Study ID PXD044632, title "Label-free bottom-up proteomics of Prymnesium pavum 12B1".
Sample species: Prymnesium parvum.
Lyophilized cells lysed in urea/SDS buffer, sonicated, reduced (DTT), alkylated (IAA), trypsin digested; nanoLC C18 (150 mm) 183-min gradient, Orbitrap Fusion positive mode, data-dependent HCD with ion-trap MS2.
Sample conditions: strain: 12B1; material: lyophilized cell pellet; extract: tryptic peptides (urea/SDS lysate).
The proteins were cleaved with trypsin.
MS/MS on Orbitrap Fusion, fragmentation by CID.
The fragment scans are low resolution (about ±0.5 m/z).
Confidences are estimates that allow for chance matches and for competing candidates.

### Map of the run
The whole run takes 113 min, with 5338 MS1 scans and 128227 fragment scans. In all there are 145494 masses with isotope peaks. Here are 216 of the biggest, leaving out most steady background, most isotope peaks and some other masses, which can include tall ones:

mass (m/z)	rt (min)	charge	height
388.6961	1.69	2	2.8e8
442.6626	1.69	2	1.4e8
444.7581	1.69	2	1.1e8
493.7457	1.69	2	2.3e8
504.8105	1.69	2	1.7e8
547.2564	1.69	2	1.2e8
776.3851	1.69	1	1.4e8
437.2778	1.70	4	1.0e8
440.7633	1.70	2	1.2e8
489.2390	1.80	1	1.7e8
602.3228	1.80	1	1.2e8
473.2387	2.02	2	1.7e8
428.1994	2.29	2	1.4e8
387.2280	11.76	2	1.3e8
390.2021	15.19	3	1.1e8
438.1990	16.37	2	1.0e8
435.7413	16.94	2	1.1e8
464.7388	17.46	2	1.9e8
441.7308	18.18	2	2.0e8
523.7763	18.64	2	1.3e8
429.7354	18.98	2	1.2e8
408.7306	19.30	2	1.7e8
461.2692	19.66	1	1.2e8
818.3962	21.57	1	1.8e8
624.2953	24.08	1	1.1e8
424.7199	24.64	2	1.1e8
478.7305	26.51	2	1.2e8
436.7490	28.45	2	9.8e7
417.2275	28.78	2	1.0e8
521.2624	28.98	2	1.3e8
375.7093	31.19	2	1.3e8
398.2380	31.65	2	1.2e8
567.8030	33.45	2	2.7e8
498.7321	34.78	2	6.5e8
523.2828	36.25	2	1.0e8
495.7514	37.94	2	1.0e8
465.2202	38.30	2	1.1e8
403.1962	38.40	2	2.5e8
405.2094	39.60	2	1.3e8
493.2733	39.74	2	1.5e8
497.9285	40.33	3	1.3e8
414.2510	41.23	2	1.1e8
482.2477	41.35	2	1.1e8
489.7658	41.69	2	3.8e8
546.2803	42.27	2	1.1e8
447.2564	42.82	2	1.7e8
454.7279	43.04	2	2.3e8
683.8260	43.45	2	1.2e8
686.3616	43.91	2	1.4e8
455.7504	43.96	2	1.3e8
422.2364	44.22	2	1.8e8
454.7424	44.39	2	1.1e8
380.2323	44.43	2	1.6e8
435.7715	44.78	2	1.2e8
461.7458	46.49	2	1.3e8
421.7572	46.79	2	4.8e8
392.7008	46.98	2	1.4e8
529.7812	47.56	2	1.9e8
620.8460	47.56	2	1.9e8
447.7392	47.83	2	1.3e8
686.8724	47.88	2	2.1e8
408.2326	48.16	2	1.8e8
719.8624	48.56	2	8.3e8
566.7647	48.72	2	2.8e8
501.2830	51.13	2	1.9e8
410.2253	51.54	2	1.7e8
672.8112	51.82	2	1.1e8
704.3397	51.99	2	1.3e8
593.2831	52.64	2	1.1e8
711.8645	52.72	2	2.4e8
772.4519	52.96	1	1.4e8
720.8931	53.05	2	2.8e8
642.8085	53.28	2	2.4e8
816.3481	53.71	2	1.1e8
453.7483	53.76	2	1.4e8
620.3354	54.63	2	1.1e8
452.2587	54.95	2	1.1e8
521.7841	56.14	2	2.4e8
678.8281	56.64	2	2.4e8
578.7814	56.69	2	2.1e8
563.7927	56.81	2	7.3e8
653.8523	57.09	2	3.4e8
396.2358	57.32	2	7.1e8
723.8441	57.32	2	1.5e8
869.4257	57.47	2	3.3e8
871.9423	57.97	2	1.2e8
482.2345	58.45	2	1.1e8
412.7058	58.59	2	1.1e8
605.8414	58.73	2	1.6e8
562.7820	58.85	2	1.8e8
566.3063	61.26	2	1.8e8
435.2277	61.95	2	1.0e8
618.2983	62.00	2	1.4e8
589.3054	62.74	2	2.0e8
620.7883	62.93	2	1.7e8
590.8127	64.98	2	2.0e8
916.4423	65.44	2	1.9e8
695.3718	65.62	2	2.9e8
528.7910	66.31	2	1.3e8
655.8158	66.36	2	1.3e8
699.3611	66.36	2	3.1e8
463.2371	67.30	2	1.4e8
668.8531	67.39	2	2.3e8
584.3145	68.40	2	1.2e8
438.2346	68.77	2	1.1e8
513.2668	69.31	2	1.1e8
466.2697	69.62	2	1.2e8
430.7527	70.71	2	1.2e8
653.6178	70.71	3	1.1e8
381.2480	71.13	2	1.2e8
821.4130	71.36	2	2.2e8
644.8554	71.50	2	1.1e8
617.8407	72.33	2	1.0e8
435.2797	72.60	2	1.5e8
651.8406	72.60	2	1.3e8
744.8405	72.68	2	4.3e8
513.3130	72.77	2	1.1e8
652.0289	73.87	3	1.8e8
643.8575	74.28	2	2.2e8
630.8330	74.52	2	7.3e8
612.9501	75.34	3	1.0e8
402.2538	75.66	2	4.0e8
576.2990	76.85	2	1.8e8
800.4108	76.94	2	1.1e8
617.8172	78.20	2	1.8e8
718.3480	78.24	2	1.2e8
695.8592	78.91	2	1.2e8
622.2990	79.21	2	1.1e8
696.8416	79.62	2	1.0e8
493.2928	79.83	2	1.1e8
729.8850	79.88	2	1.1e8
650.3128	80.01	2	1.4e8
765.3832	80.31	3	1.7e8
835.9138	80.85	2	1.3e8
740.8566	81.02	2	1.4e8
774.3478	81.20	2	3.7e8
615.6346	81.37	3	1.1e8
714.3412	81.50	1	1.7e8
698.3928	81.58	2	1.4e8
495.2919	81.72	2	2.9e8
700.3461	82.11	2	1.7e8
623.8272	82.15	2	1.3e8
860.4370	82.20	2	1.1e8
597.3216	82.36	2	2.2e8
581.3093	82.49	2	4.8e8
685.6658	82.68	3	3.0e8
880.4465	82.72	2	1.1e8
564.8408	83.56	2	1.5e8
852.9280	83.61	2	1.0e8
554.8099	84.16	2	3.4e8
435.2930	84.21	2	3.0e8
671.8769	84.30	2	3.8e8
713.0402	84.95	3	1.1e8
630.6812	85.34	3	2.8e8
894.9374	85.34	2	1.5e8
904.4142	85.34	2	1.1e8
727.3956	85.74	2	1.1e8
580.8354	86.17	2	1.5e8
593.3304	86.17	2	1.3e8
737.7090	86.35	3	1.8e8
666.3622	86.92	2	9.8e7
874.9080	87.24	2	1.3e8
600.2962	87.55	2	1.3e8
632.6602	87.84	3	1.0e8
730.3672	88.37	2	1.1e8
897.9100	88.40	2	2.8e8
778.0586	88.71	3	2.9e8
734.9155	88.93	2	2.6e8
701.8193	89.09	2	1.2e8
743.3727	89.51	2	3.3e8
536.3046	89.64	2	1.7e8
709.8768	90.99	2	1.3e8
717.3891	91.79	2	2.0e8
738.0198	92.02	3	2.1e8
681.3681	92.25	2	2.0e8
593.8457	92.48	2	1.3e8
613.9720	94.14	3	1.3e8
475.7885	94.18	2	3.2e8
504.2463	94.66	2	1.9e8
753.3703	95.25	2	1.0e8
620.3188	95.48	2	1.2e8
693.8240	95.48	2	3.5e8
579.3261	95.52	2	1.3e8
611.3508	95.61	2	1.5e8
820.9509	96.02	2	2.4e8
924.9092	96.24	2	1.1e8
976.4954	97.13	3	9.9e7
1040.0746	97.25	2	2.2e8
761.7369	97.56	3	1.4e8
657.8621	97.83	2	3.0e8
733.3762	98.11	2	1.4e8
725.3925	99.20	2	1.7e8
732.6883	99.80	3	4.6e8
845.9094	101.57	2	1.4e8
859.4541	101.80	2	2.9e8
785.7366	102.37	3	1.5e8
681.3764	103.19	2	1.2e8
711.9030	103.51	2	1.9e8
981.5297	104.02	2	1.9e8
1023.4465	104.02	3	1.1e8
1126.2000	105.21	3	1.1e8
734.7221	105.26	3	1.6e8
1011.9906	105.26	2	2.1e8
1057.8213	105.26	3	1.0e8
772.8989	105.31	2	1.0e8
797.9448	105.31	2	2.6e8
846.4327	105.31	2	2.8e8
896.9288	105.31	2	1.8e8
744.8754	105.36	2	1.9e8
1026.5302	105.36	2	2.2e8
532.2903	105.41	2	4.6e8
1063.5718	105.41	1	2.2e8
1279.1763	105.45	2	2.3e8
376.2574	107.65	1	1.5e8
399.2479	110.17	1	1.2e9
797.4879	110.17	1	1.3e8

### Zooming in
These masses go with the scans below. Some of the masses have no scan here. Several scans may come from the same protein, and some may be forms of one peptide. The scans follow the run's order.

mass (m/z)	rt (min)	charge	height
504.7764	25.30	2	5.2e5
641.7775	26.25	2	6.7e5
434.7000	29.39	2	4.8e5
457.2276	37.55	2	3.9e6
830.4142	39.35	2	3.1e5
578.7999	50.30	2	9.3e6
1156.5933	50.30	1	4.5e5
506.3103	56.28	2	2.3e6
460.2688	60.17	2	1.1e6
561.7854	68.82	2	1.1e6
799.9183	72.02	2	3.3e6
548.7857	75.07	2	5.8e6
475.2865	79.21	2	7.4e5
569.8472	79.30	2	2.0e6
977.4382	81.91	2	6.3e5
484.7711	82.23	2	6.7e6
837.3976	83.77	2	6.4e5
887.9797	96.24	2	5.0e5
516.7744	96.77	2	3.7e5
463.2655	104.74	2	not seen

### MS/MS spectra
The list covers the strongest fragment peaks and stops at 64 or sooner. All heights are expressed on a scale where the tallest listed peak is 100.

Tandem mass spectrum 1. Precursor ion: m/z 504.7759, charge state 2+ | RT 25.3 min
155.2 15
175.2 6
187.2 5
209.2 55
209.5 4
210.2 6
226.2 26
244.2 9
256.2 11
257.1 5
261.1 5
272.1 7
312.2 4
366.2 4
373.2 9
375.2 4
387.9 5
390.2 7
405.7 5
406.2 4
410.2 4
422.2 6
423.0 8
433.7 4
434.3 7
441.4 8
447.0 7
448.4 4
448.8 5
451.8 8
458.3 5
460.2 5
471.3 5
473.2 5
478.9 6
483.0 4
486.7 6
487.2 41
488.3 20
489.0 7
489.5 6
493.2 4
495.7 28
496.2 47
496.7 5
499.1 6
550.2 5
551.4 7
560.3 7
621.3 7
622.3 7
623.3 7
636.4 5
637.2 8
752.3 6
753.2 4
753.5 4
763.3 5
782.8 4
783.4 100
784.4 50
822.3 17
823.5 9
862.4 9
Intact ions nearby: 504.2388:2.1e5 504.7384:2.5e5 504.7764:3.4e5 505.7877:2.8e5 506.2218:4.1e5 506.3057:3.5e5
Shortlist: no peptide assigned

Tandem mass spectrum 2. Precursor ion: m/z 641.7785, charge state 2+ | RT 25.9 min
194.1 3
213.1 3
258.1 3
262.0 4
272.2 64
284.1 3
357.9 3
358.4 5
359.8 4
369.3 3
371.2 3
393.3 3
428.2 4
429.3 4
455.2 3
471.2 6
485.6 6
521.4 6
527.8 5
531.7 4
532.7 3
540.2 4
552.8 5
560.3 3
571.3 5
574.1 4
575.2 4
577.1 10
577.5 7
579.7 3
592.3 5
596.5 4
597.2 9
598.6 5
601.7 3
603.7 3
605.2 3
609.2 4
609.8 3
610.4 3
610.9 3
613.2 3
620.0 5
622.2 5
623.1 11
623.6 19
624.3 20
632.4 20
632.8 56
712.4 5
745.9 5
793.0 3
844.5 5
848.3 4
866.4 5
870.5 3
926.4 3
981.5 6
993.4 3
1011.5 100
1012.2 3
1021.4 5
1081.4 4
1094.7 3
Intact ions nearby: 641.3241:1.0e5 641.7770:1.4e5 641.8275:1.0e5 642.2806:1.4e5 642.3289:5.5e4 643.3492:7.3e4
Shortlist: {"APDSPEDSPDPR": "more likely than not, 80%"}
Peak assignments:
272.2	y2
284.1	b3
369.3	y3-H2O
371.2	b4
571.3	y5
597.2	b6
632.8	precursor-H2O^2
712.4	b7
981.5	y9-H2O
993.4	b10-H2O
1011.5	b10

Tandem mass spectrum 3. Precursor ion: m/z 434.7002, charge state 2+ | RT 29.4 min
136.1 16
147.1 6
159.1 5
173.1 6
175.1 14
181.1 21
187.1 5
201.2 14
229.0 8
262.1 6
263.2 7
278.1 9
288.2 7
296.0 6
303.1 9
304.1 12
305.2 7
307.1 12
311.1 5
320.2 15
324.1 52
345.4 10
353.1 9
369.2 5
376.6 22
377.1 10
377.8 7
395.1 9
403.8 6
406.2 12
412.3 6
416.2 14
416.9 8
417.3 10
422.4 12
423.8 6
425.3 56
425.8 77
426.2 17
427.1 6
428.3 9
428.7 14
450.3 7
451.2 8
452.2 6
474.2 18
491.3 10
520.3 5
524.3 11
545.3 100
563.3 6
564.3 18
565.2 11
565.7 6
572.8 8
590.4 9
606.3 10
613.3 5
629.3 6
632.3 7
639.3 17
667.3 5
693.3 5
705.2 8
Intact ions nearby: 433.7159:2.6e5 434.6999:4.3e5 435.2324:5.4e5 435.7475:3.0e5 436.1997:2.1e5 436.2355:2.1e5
Shortlist: {"YC[Carbamidomethyl]AEGLR": "almost certain, 99%"}
Peak assignments:
175.1	y1
288.2	y2
296.0	a2
324.1	b2
353.1	y6^2
377.1	b3-H2O
395.1	b3
425.8	precursor-H2O^2
474.2	y4
524.3	b4
545.3	y5
563.3	b5-H2O
705.2	y6

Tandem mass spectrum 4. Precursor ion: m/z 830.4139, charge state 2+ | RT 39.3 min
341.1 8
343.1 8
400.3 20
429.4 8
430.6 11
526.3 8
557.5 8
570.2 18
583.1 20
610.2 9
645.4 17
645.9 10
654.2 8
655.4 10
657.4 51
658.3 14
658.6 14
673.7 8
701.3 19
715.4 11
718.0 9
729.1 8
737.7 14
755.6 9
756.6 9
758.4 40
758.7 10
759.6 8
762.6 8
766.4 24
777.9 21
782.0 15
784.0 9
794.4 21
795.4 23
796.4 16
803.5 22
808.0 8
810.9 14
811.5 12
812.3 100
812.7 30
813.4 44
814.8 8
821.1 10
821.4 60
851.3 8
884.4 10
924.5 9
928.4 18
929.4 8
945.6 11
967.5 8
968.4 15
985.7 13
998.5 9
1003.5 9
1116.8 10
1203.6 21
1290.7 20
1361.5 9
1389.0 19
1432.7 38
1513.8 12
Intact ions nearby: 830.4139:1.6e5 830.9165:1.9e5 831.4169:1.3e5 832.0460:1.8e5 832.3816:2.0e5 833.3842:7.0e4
Shortlist: {"QVAASSTSVATGAEGAPR": "almost certain, 99%"}
Peak assignments:
343.1	y3
400.3	y4
429.4	a5
526.3	b6-H2O
645.4	b7
645.9	y14^2
657.4	y7
658.3	y7 M+1
715.4	b8-NH3
758.4	y8
766.4	y17^2
811.5	y9-H2O
821.4	precursor-H2O^2
884.4	b10-H2O
928.4	y10
929.4	y10 M+1
998.5	y11-NH3
1003.5	b11
1116.8	y12
1203.6	y13
1290.7	y14
1361.5	y15
1432.7	y16
1513.8	y17-H2O

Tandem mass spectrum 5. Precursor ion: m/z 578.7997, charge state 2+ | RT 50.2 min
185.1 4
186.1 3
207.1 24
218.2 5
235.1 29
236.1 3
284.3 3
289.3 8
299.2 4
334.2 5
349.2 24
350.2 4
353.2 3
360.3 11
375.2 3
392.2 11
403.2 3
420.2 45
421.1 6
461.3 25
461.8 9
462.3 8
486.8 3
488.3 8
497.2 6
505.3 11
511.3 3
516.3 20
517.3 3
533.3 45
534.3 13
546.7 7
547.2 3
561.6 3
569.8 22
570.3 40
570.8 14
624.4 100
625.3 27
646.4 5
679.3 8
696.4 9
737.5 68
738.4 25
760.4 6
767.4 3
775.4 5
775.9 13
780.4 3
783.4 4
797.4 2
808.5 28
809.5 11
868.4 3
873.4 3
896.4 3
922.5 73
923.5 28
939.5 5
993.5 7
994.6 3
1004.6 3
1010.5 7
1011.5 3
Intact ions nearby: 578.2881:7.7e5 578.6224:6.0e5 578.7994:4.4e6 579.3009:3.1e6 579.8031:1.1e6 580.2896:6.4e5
Shortlist: {"YANALYTAAAK": "almost certain, 99%"}
Peak assignments:
207.1	a2
218.2	y2
235.1	b2
289.3	y3
349.2	b3
350.2	b3 M+1
360.3	y4
392.2	a4
403.2	b4-NH3
420.2	b4
421.1	b4 M+1
461.3	y5
461.8	y9^2
505.3	a5
516.3	b5-NH3
517.3	b5-NH3 M+1
533.3	b5
534.3	b5 M+1
570.3	precursor-H2O^2
624.4	y6
625.3	y6 M+1
679.3	b6-NH3
696.4	b6
737.5	y7
738.4	y7 M+1
780.4	b7-NH3
797.4	b7
808.5	y8
809.5	y8 M+1
868.4	b8
922.5	y9
923.5	y9 M+1
939.5	b9
1010.5	b10
1011.5	b10 M+1

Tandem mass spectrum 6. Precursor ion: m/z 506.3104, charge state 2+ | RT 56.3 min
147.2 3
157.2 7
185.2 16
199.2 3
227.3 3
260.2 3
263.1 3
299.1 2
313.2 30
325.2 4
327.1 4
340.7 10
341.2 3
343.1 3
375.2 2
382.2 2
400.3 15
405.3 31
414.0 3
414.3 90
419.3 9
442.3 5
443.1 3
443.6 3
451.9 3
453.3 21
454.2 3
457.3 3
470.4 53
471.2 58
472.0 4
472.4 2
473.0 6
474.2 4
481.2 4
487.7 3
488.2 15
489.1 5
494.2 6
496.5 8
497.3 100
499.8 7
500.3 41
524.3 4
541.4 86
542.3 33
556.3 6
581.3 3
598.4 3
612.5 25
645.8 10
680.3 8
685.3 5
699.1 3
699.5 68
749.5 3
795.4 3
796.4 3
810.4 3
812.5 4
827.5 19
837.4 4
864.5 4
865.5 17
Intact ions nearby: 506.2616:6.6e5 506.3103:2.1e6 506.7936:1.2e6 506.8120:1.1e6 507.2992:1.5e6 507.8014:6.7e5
Shortlist: {"ALQSAAPLLK": "almost certain, 99%"}
Peak assignments:
147.2	y1
157.2	a2
185.2	b2
260.2	y2
313.2	b3
382.2	b4-H2O
400.3	b4
414.3	y8^2
453.3	b5-H2O
470.4	y4
471.2	b5
497.3	precursor-H2O^2
524.3	b6-H2O
541.4	y5
612.5	y6
699.5	y7
827.5	y8
865.5	b9

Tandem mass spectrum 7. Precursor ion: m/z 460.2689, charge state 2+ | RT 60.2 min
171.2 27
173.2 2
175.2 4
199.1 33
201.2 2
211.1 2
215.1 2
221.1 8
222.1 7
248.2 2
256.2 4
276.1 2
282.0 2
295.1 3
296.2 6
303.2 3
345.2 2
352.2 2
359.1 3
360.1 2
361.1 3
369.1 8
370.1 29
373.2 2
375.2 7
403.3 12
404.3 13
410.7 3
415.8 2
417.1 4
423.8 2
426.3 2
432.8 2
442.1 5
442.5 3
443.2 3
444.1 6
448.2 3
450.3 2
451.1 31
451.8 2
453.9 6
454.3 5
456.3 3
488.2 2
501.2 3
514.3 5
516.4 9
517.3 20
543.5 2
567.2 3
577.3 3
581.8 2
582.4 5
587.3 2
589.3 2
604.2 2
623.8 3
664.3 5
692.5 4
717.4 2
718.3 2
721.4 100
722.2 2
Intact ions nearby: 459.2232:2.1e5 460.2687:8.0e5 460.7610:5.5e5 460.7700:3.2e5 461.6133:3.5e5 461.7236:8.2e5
Shortlist: {"VVGFLTQR": "almost certain, 99%"}
Peak assignments:
171.2	a2
175.2	y1
199.1	b2
256.2	b3
303.2	y2
403.3	b4
404.3	y3
451.1	precursor-H2O^2
516.4	b5
517.3	y4
721.4	y6

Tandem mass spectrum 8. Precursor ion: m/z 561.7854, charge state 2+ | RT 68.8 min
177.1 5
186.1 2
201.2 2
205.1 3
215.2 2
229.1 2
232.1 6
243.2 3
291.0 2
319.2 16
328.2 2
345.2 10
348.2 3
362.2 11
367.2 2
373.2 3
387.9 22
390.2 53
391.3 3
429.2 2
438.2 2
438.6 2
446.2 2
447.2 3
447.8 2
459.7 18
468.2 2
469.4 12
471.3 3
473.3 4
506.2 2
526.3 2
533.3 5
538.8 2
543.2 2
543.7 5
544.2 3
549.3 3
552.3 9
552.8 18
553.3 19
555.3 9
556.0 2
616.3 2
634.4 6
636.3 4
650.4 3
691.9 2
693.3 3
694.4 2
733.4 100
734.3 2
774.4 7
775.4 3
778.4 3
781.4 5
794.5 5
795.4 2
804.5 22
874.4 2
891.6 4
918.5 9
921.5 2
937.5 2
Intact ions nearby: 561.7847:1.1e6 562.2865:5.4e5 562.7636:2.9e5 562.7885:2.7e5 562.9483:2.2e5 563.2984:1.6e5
Shortlist: {"GFNAPYQLGR": "almost certain, 99%"}
Peak assignments:
177.1	a2
205.1	b2
232.1	y2
319.2	b3
328.2	y3-NH3
345.2	y3
362.2	a4
373.2	b4-NH3
390.2	b4
391.3	b4 M+1
459.7	y8^2
469.4	b5-H2O
473.3	y4
533.3	y9^2
552.8	precursor-H2O^2
636.3	y5
650.4	b6
733.4	y6
734.3	y6 M+1
778.4	b7
804.5	y7
874.4	b8-NH3
891.6	b8
918.5	y8

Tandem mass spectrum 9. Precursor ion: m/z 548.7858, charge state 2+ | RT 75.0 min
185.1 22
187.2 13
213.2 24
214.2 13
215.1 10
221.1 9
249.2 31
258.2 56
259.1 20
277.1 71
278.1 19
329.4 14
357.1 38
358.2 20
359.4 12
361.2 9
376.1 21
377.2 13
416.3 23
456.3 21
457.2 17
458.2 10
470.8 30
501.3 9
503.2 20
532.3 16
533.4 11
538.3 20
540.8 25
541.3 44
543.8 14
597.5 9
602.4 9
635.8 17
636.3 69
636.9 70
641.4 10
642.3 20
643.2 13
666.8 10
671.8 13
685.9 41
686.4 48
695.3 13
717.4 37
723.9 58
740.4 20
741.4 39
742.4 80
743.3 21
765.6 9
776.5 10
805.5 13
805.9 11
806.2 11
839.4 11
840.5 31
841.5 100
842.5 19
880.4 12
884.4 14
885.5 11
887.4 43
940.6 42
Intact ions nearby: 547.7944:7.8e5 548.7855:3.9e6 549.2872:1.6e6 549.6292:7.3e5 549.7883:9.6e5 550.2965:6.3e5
Shortlist: unidentified

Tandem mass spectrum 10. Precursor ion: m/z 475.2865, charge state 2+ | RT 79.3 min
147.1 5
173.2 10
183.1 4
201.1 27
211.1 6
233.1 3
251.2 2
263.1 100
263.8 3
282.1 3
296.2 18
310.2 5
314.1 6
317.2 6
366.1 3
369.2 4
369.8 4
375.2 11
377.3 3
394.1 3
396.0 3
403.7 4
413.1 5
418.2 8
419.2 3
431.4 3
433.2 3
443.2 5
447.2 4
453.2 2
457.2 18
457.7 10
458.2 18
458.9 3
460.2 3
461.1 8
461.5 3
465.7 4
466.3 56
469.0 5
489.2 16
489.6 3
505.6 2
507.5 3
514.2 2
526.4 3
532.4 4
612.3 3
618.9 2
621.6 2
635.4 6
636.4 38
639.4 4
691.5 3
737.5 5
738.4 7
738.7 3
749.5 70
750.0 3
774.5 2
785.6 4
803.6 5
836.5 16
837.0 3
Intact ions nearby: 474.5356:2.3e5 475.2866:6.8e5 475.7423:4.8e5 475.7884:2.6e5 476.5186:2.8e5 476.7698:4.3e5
Shortlist: {"LSLFATAVK": "almost certain, 99%"}
Peak assignments:
147.1	y1
173.2	a2
183.1	b2-H2O
201.1	b2
296.2	b3-H2O
317.2	y3
375.2	y7^2
418.2	y4
419.2	y4 M+1
433.2	a4
443.2	b4-H2O
466.3	precursor-H2O^2
489.2	y5
514.2	b5-H2O
532.4	b5
636.4	y6
749.5	y7
803.6	b8
836.5	y8

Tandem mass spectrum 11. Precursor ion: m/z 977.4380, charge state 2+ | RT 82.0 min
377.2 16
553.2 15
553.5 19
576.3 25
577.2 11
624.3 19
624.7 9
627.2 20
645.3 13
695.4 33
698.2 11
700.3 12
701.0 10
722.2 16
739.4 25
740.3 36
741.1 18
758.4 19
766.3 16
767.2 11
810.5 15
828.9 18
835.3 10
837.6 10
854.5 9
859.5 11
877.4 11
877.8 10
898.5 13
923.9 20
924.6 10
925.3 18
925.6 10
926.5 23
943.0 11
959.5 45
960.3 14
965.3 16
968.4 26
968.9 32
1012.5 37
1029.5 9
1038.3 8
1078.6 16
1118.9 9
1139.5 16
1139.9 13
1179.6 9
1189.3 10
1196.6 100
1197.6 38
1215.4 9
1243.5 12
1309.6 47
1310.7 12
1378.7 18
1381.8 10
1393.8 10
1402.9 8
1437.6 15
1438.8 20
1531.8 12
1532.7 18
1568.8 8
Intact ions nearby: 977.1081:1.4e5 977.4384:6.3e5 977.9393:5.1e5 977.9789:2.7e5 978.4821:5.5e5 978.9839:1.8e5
Shortlist: {"GSGDAEGAIGTLDAYGAADSR": "almost certain, 99%"}
Peak assignments:
377.2	y3
576.3	y6
577.2	y6 M+1
627.2	b8-H2O
645.3	b8
739.4	y7
740.3	b9-H2O
741.1	b9-H2O M+1
758.4	b9
810.5	y8
898.5	b11-H2O
925.3	y9
968.4	precursor-H2O^2
1029.5	b12
1038.3	y10
1139.5	y11
1179.6	y12-NH3
1196.6	y12
1197.6	y12 M+1
1215.4	b14
1309.6	y13
1310.7	y13 M+1
1378.7	b15
1437.6	y15

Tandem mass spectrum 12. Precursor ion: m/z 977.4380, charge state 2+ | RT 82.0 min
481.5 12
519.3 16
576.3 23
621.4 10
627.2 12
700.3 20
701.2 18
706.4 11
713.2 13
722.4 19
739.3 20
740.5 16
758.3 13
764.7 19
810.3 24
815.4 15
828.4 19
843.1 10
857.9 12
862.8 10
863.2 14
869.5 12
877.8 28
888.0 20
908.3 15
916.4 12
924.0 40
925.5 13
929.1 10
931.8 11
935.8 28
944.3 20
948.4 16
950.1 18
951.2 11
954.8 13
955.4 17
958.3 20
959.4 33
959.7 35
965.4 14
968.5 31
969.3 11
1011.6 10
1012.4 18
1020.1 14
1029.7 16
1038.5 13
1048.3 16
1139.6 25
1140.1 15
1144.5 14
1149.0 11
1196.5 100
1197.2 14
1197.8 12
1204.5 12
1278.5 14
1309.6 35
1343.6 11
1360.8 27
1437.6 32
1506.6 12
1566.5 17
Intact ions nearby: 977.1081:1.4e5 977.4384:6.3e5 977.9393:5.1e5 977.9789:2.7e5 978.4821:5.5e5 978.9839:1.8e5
Same precursor as scan 11 and at about the same time. Shared peaks include scan 11's y7, y8, y9, y10, y11, y12, y13 and y15.
Shortlist: {"GSGDAEGAIGTLDAYGAADSR": "almost certain, 99%"}
Peak assignments:
519.3	y5
576.3	y6
627.2	b8-H2O
739.3	y7
758.3	b9
810.3	y8
815.4	b10
908.3	y9-NH3
916.4	b11
925.5	y9
968.5	precursor-H2O^2
1011.6	b12-H2O
1038.5	y10
1139.6	y11
1144.5	b13
1196.5	y12
1309.6	y13
1437.6	y15
1506.6	b17

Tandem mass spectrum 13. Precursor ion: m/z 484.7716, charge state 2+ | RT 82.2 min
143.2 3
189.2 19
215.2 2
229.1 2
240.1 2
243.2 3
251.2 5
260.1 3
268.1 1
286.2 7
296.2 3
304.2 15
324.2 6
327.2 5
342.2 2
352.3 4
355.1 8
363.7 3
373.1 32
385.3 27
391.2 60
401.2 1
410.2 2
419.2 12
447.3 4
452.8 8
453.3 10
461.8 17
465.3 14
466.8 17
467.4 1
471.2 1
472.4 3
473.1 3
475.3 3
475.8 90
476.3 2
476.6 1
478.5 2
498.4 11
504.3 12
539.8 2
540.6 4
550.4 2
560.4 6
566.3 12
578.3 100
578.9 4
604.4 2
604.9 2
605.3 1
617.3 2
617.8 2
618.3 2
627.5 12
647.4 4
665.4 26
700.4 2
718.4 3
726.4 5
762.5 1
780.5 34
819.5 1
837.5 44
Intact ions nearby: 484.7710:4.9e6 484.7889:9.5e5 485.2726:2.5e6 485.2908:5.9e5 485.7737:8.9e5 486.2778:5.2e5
Shortlist: {"LHTLLSDGL": "almost certain, 99%"}
Peak assignments:
189.2	y2
251.2	b2
286.2	y3-H2O
304.2	y3
324.2	a3
352.3	b3
391.2	y4
419.2	b8^2 or y8-H2O^2
447.3	b4-H2O
465.3	b4
475.8	precursor-H2O^2
504.3	y5
550.4	a5
560.4	b5-H2O
578.3	b5
647.4	b6-H2O
665.4	b6
718.4	y7
762.5	b7-H2O
780.5	b7
819.5	b8-H2O
837.5	b8

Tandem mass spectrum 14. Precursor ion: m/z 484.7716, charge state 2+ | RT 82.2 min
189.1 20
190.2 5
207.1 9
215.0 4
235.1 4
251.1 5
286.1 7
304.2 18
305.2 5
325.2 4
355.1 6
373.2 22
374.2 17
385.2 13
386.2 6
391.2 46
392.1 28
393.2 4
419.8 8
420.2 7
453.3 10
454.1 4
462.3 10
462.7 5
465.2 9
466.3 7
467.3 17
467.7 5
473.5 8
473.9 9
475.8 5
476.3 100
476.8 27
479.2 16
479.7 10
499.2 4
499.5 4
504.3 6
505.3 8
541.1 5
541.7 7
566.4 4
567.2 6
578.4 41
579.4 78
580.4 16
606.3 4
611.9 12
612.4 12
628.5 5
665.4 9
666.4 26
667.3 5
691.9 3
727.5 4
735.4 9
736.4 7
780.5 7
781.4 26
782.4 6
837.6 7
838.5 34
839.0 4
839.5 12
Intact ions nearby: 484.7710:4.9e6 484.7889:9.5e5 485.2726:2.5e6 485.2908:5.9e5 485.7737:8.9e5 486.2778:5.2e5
Same precursor as scan 13 and at about the same time. Shared peaks include that scan's b4, b5, b6, b7, y2, y3, y4 and y5.
Shortlist: {"LHTLLSDGL": "almost certain, 99%"}
Peak assignments:
189.1	y2
251.1	b2
286.1	y3-H2O
304.2	y3
373.2	y4-H2O
391.2	y4
465.2	b4
475.8	precursor-H2O^2
504.3	y5
578.4	b5
665.4	b6
780.5	b7

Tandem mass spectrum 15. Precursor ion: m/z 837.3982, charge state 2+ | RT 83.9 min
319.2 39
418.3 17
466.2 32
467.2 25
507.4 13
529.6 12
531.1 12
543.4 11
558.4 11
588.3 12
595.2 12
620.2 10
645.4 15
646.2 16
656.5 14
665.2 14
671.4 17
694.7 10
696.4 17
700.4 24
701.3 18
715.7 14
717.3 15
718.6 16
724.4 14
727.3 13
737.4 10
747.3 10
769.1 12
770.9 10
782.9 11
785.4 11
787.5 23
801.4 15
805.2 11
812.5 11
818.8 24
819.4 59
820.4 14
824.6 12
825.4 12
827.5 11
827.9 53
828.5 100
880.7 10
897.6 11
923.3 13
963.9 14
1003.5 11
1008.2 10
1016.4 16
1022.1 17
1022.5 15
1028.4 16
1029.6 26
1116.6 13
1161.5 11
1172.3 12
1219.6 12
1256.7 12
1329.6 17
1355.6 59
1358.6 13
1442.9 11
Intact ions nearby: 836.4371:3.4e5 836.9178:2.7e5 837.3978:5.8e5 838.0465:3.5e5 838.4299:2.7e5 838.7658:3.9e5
Shortlist: {"[Acetyl]-TSNPSEEQLDLVSGR": "almost certain, 99%"}
Peak assignments:
319.2	y3
418.3	y4
531.1	y5
646.2	y6
787.5	b7
828.5	precursor-H2O^2
1016.4	y9
1028.4	b9
1256.7	b11
1329.6	y12
1355.6	b12

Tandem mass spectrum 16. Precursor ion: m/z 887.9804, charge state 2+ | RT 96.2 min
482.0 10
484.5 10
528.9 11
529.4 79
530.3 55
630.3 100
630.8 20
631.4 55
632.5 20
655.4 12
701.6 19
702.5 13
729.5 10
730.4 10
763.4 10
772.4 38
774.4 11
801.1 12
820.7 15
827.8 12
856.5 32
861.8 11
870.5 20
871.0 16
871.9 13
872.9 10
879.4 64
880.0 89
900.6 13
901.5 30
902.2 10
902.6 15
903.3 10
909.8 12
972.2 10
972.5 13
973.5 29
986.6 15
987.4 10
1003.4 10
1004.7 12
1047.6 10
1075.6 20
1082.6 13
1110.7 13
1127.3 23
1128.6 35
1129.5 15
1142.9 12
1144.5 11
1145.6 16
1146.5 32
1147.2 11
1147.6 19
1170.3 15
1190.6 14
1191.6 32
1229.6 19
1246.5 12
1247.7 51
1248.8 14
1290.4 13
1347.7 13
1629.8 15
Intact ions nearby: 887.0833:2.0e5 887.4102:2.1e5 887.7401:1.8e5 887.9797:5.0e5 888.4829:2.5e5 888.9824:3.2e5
Shortlist: {"TITLGVSMAEAATPTALK": "highly likely, 90%"}
Peak assignments:
529.4	y5
630.3	y6
701.6	y7
772.4	y8
856.5	b9-H2O
879.4	precursor-H2O^2
901.5	y9
972.5	y10
1003.4	b10
1145.6	b12
1190.6	y12
1246.5	b13

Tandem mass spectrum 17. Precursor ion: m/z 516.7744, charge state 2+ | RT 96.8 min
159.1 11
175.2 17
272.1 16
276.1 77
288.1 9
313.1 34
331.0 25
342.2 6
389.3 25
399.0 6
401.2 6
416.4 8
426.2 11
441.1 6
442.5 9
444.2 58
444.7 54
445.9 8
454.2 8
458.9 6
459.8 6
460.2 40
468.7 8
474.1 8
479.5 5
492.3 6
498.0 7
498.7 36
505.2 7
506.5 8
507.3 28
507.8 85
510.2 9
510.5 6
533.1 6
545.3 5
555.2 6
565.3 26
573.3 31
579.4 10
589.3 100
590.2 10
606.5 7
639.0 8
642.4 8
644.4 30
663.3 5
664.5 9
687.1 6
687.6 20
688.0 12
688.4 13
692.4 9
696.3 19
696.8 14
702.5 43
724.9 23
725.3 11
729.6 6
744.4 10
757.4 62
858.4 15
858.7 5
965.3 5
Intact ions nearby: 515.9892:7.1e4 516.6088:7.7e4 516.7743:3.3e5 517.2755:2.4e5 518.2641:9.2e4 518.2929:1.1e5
Shortlist: {"GSWLEALTR": "almost certain, 99%"}
Peak assignments:
159.1	immonium W
175.2	y1
276.1	y2
313.1	b3-H2O
331.0	b3
389.3	y3
426.2	b4-H2O
444.2	b4
444.7	y7^2
460.2	y4
507.8	precursor-H2O^2
545.3	a5
555.2	b5-H2O
573.3	b5
589.3	y5
590.2	y5 M+1
644.4	b6
702.5	y6
757.4	b7
858.4	b8

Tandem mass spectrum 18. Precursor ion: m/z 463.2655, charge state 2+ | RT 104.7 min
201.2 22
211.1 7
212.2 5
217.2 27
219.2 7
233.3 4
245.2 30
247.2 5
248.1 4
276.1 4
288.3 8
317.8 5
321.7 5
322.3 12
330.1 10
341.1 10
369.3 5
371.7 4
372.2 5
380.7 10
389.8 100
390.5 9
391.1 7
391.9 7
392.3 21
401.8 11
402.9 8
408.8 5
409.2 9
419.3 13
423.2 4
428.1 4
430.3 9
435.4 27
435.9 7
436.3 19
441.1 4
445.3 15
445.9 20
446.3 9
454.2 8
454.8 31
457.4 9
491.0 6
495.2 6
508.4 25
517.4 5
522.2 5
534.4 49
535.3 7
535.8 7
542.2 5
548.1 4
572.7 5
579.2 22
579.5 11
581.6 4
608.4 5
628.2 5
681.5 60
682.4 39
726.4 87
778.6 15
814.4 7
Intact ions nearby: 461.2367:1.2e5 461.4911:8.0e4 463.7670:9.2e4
Shortlist: {"FPFVFIR": "almost certain, 98%"}
Peak assignments:
217.2	a2
245.2	b2
288.3	y2
389.8	y6^2
392.3	b3
435.4	y3
454.8	precursor-H2O^2
517.4	y4-NH3
534.4	y4
535.3	y4 M+1
681.5	y5
778.6	y6

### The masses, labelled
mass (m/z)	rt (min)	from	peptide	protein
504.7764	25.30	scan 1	no label	-
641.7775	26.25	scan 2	APDSPEDSPDPR (uncertain)	Protein phosphatase (A0AB34IJP8), if the peptide is right
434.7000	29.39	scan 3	YC[Carbamidomethyl]AEGLR	Serine aminopeptidase S33 domain-containing protein (A0AB34K8M8)
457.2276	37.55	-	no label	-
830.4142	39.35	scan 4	QVAASSTSVATGAEGAPR	Replication termination factor 2 (A0AB34JXQ5)
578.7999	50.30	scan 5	YANALYTAAAK	ATP synthase subunit 5, mitochondrial (A0AB34IYH1)
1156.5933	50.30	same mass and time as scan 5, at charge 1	YANALYTAAAK	ATP synthase subunit 5, mitochondrial (A0AB34IYH1)
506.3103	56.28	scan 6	ALQSAAPLLK	Uncharacterized protein (A0AB34K5G8)
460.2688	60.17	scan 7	VVGFLTQR	Protein phosphatase (A0AB34IJP8)
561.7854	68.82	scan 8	GFNAPYQLGR	Protein phosphatase (A0AB34IJP8)
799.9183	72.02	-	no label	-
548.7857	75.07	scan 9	no label	-
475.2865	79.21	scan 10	LSLFATAVK	Uncharacterized protein (A0AB34K5G8)
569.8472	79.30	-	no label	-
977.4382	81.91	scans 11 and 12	GSGDAEGAIGTLDAYGAADSR	Protein phosphatase (A0AB34IJP8)
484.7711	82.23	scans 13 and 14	LHTLLSDGL	ATP synthase subunit 5, mitochondrial (A0AB34IYH1)
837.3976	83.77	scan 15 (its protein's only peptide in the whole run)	[Acetyl]-TSNPSEEQLDLVSGR	Uncharacterized protein (A0AB34IML7) (rests on one peptide)
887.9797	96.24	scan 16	TITLGVSMAEAATPTALK	Uncharacterized protein (A0AB34K5G8)
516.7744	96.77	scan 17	GSWLEALTR	Serine aminopeptidase S33 domain-containing protein (A0AB34K8M8)
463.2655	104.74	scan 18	FPFVFIR	Replication termination factor 2 (A0AB34JXQ5)

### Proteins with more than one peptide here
- Scans 3 and 17: 2 peptides of Serine aminopeptidase S33 domain-containing protein (AB1Y20_000617, A0AB34K8M8). These scans cover residues 104-112 and 262-268 of its 349 residues.
- Scans 4 and 18: 2 peptides of Replication termination factor 2 (AB1Y20_015767, A0AB34JXQ5). These scans cover residues 156-162 and 226-243 of its 339 residues.
- Scans 5, 13 and 14: 2 peptides of ATP synthase subunit 5, mitochondrial (AB1Y20_004323, A0AB34IYH1). These scans cover residues 46-56 and 212-220 of its 220 residues.
- Scans 6, 10 and 16: 3 peptides of Uncharacterized protein (AB1Y20_009366, A0AB34K5G8). These scans cover residues 38-47, 159-167 and 197-214 of its 341 residues.
- Scans 7, 8, 11 and 12: 3 peptides of Protein phosphatase (AB1Y20_011671, A0AB34IJP8). These scans cover residues 141-148, 395-415 and 432-441 of its 592 residues. Scan 2 may belong here too.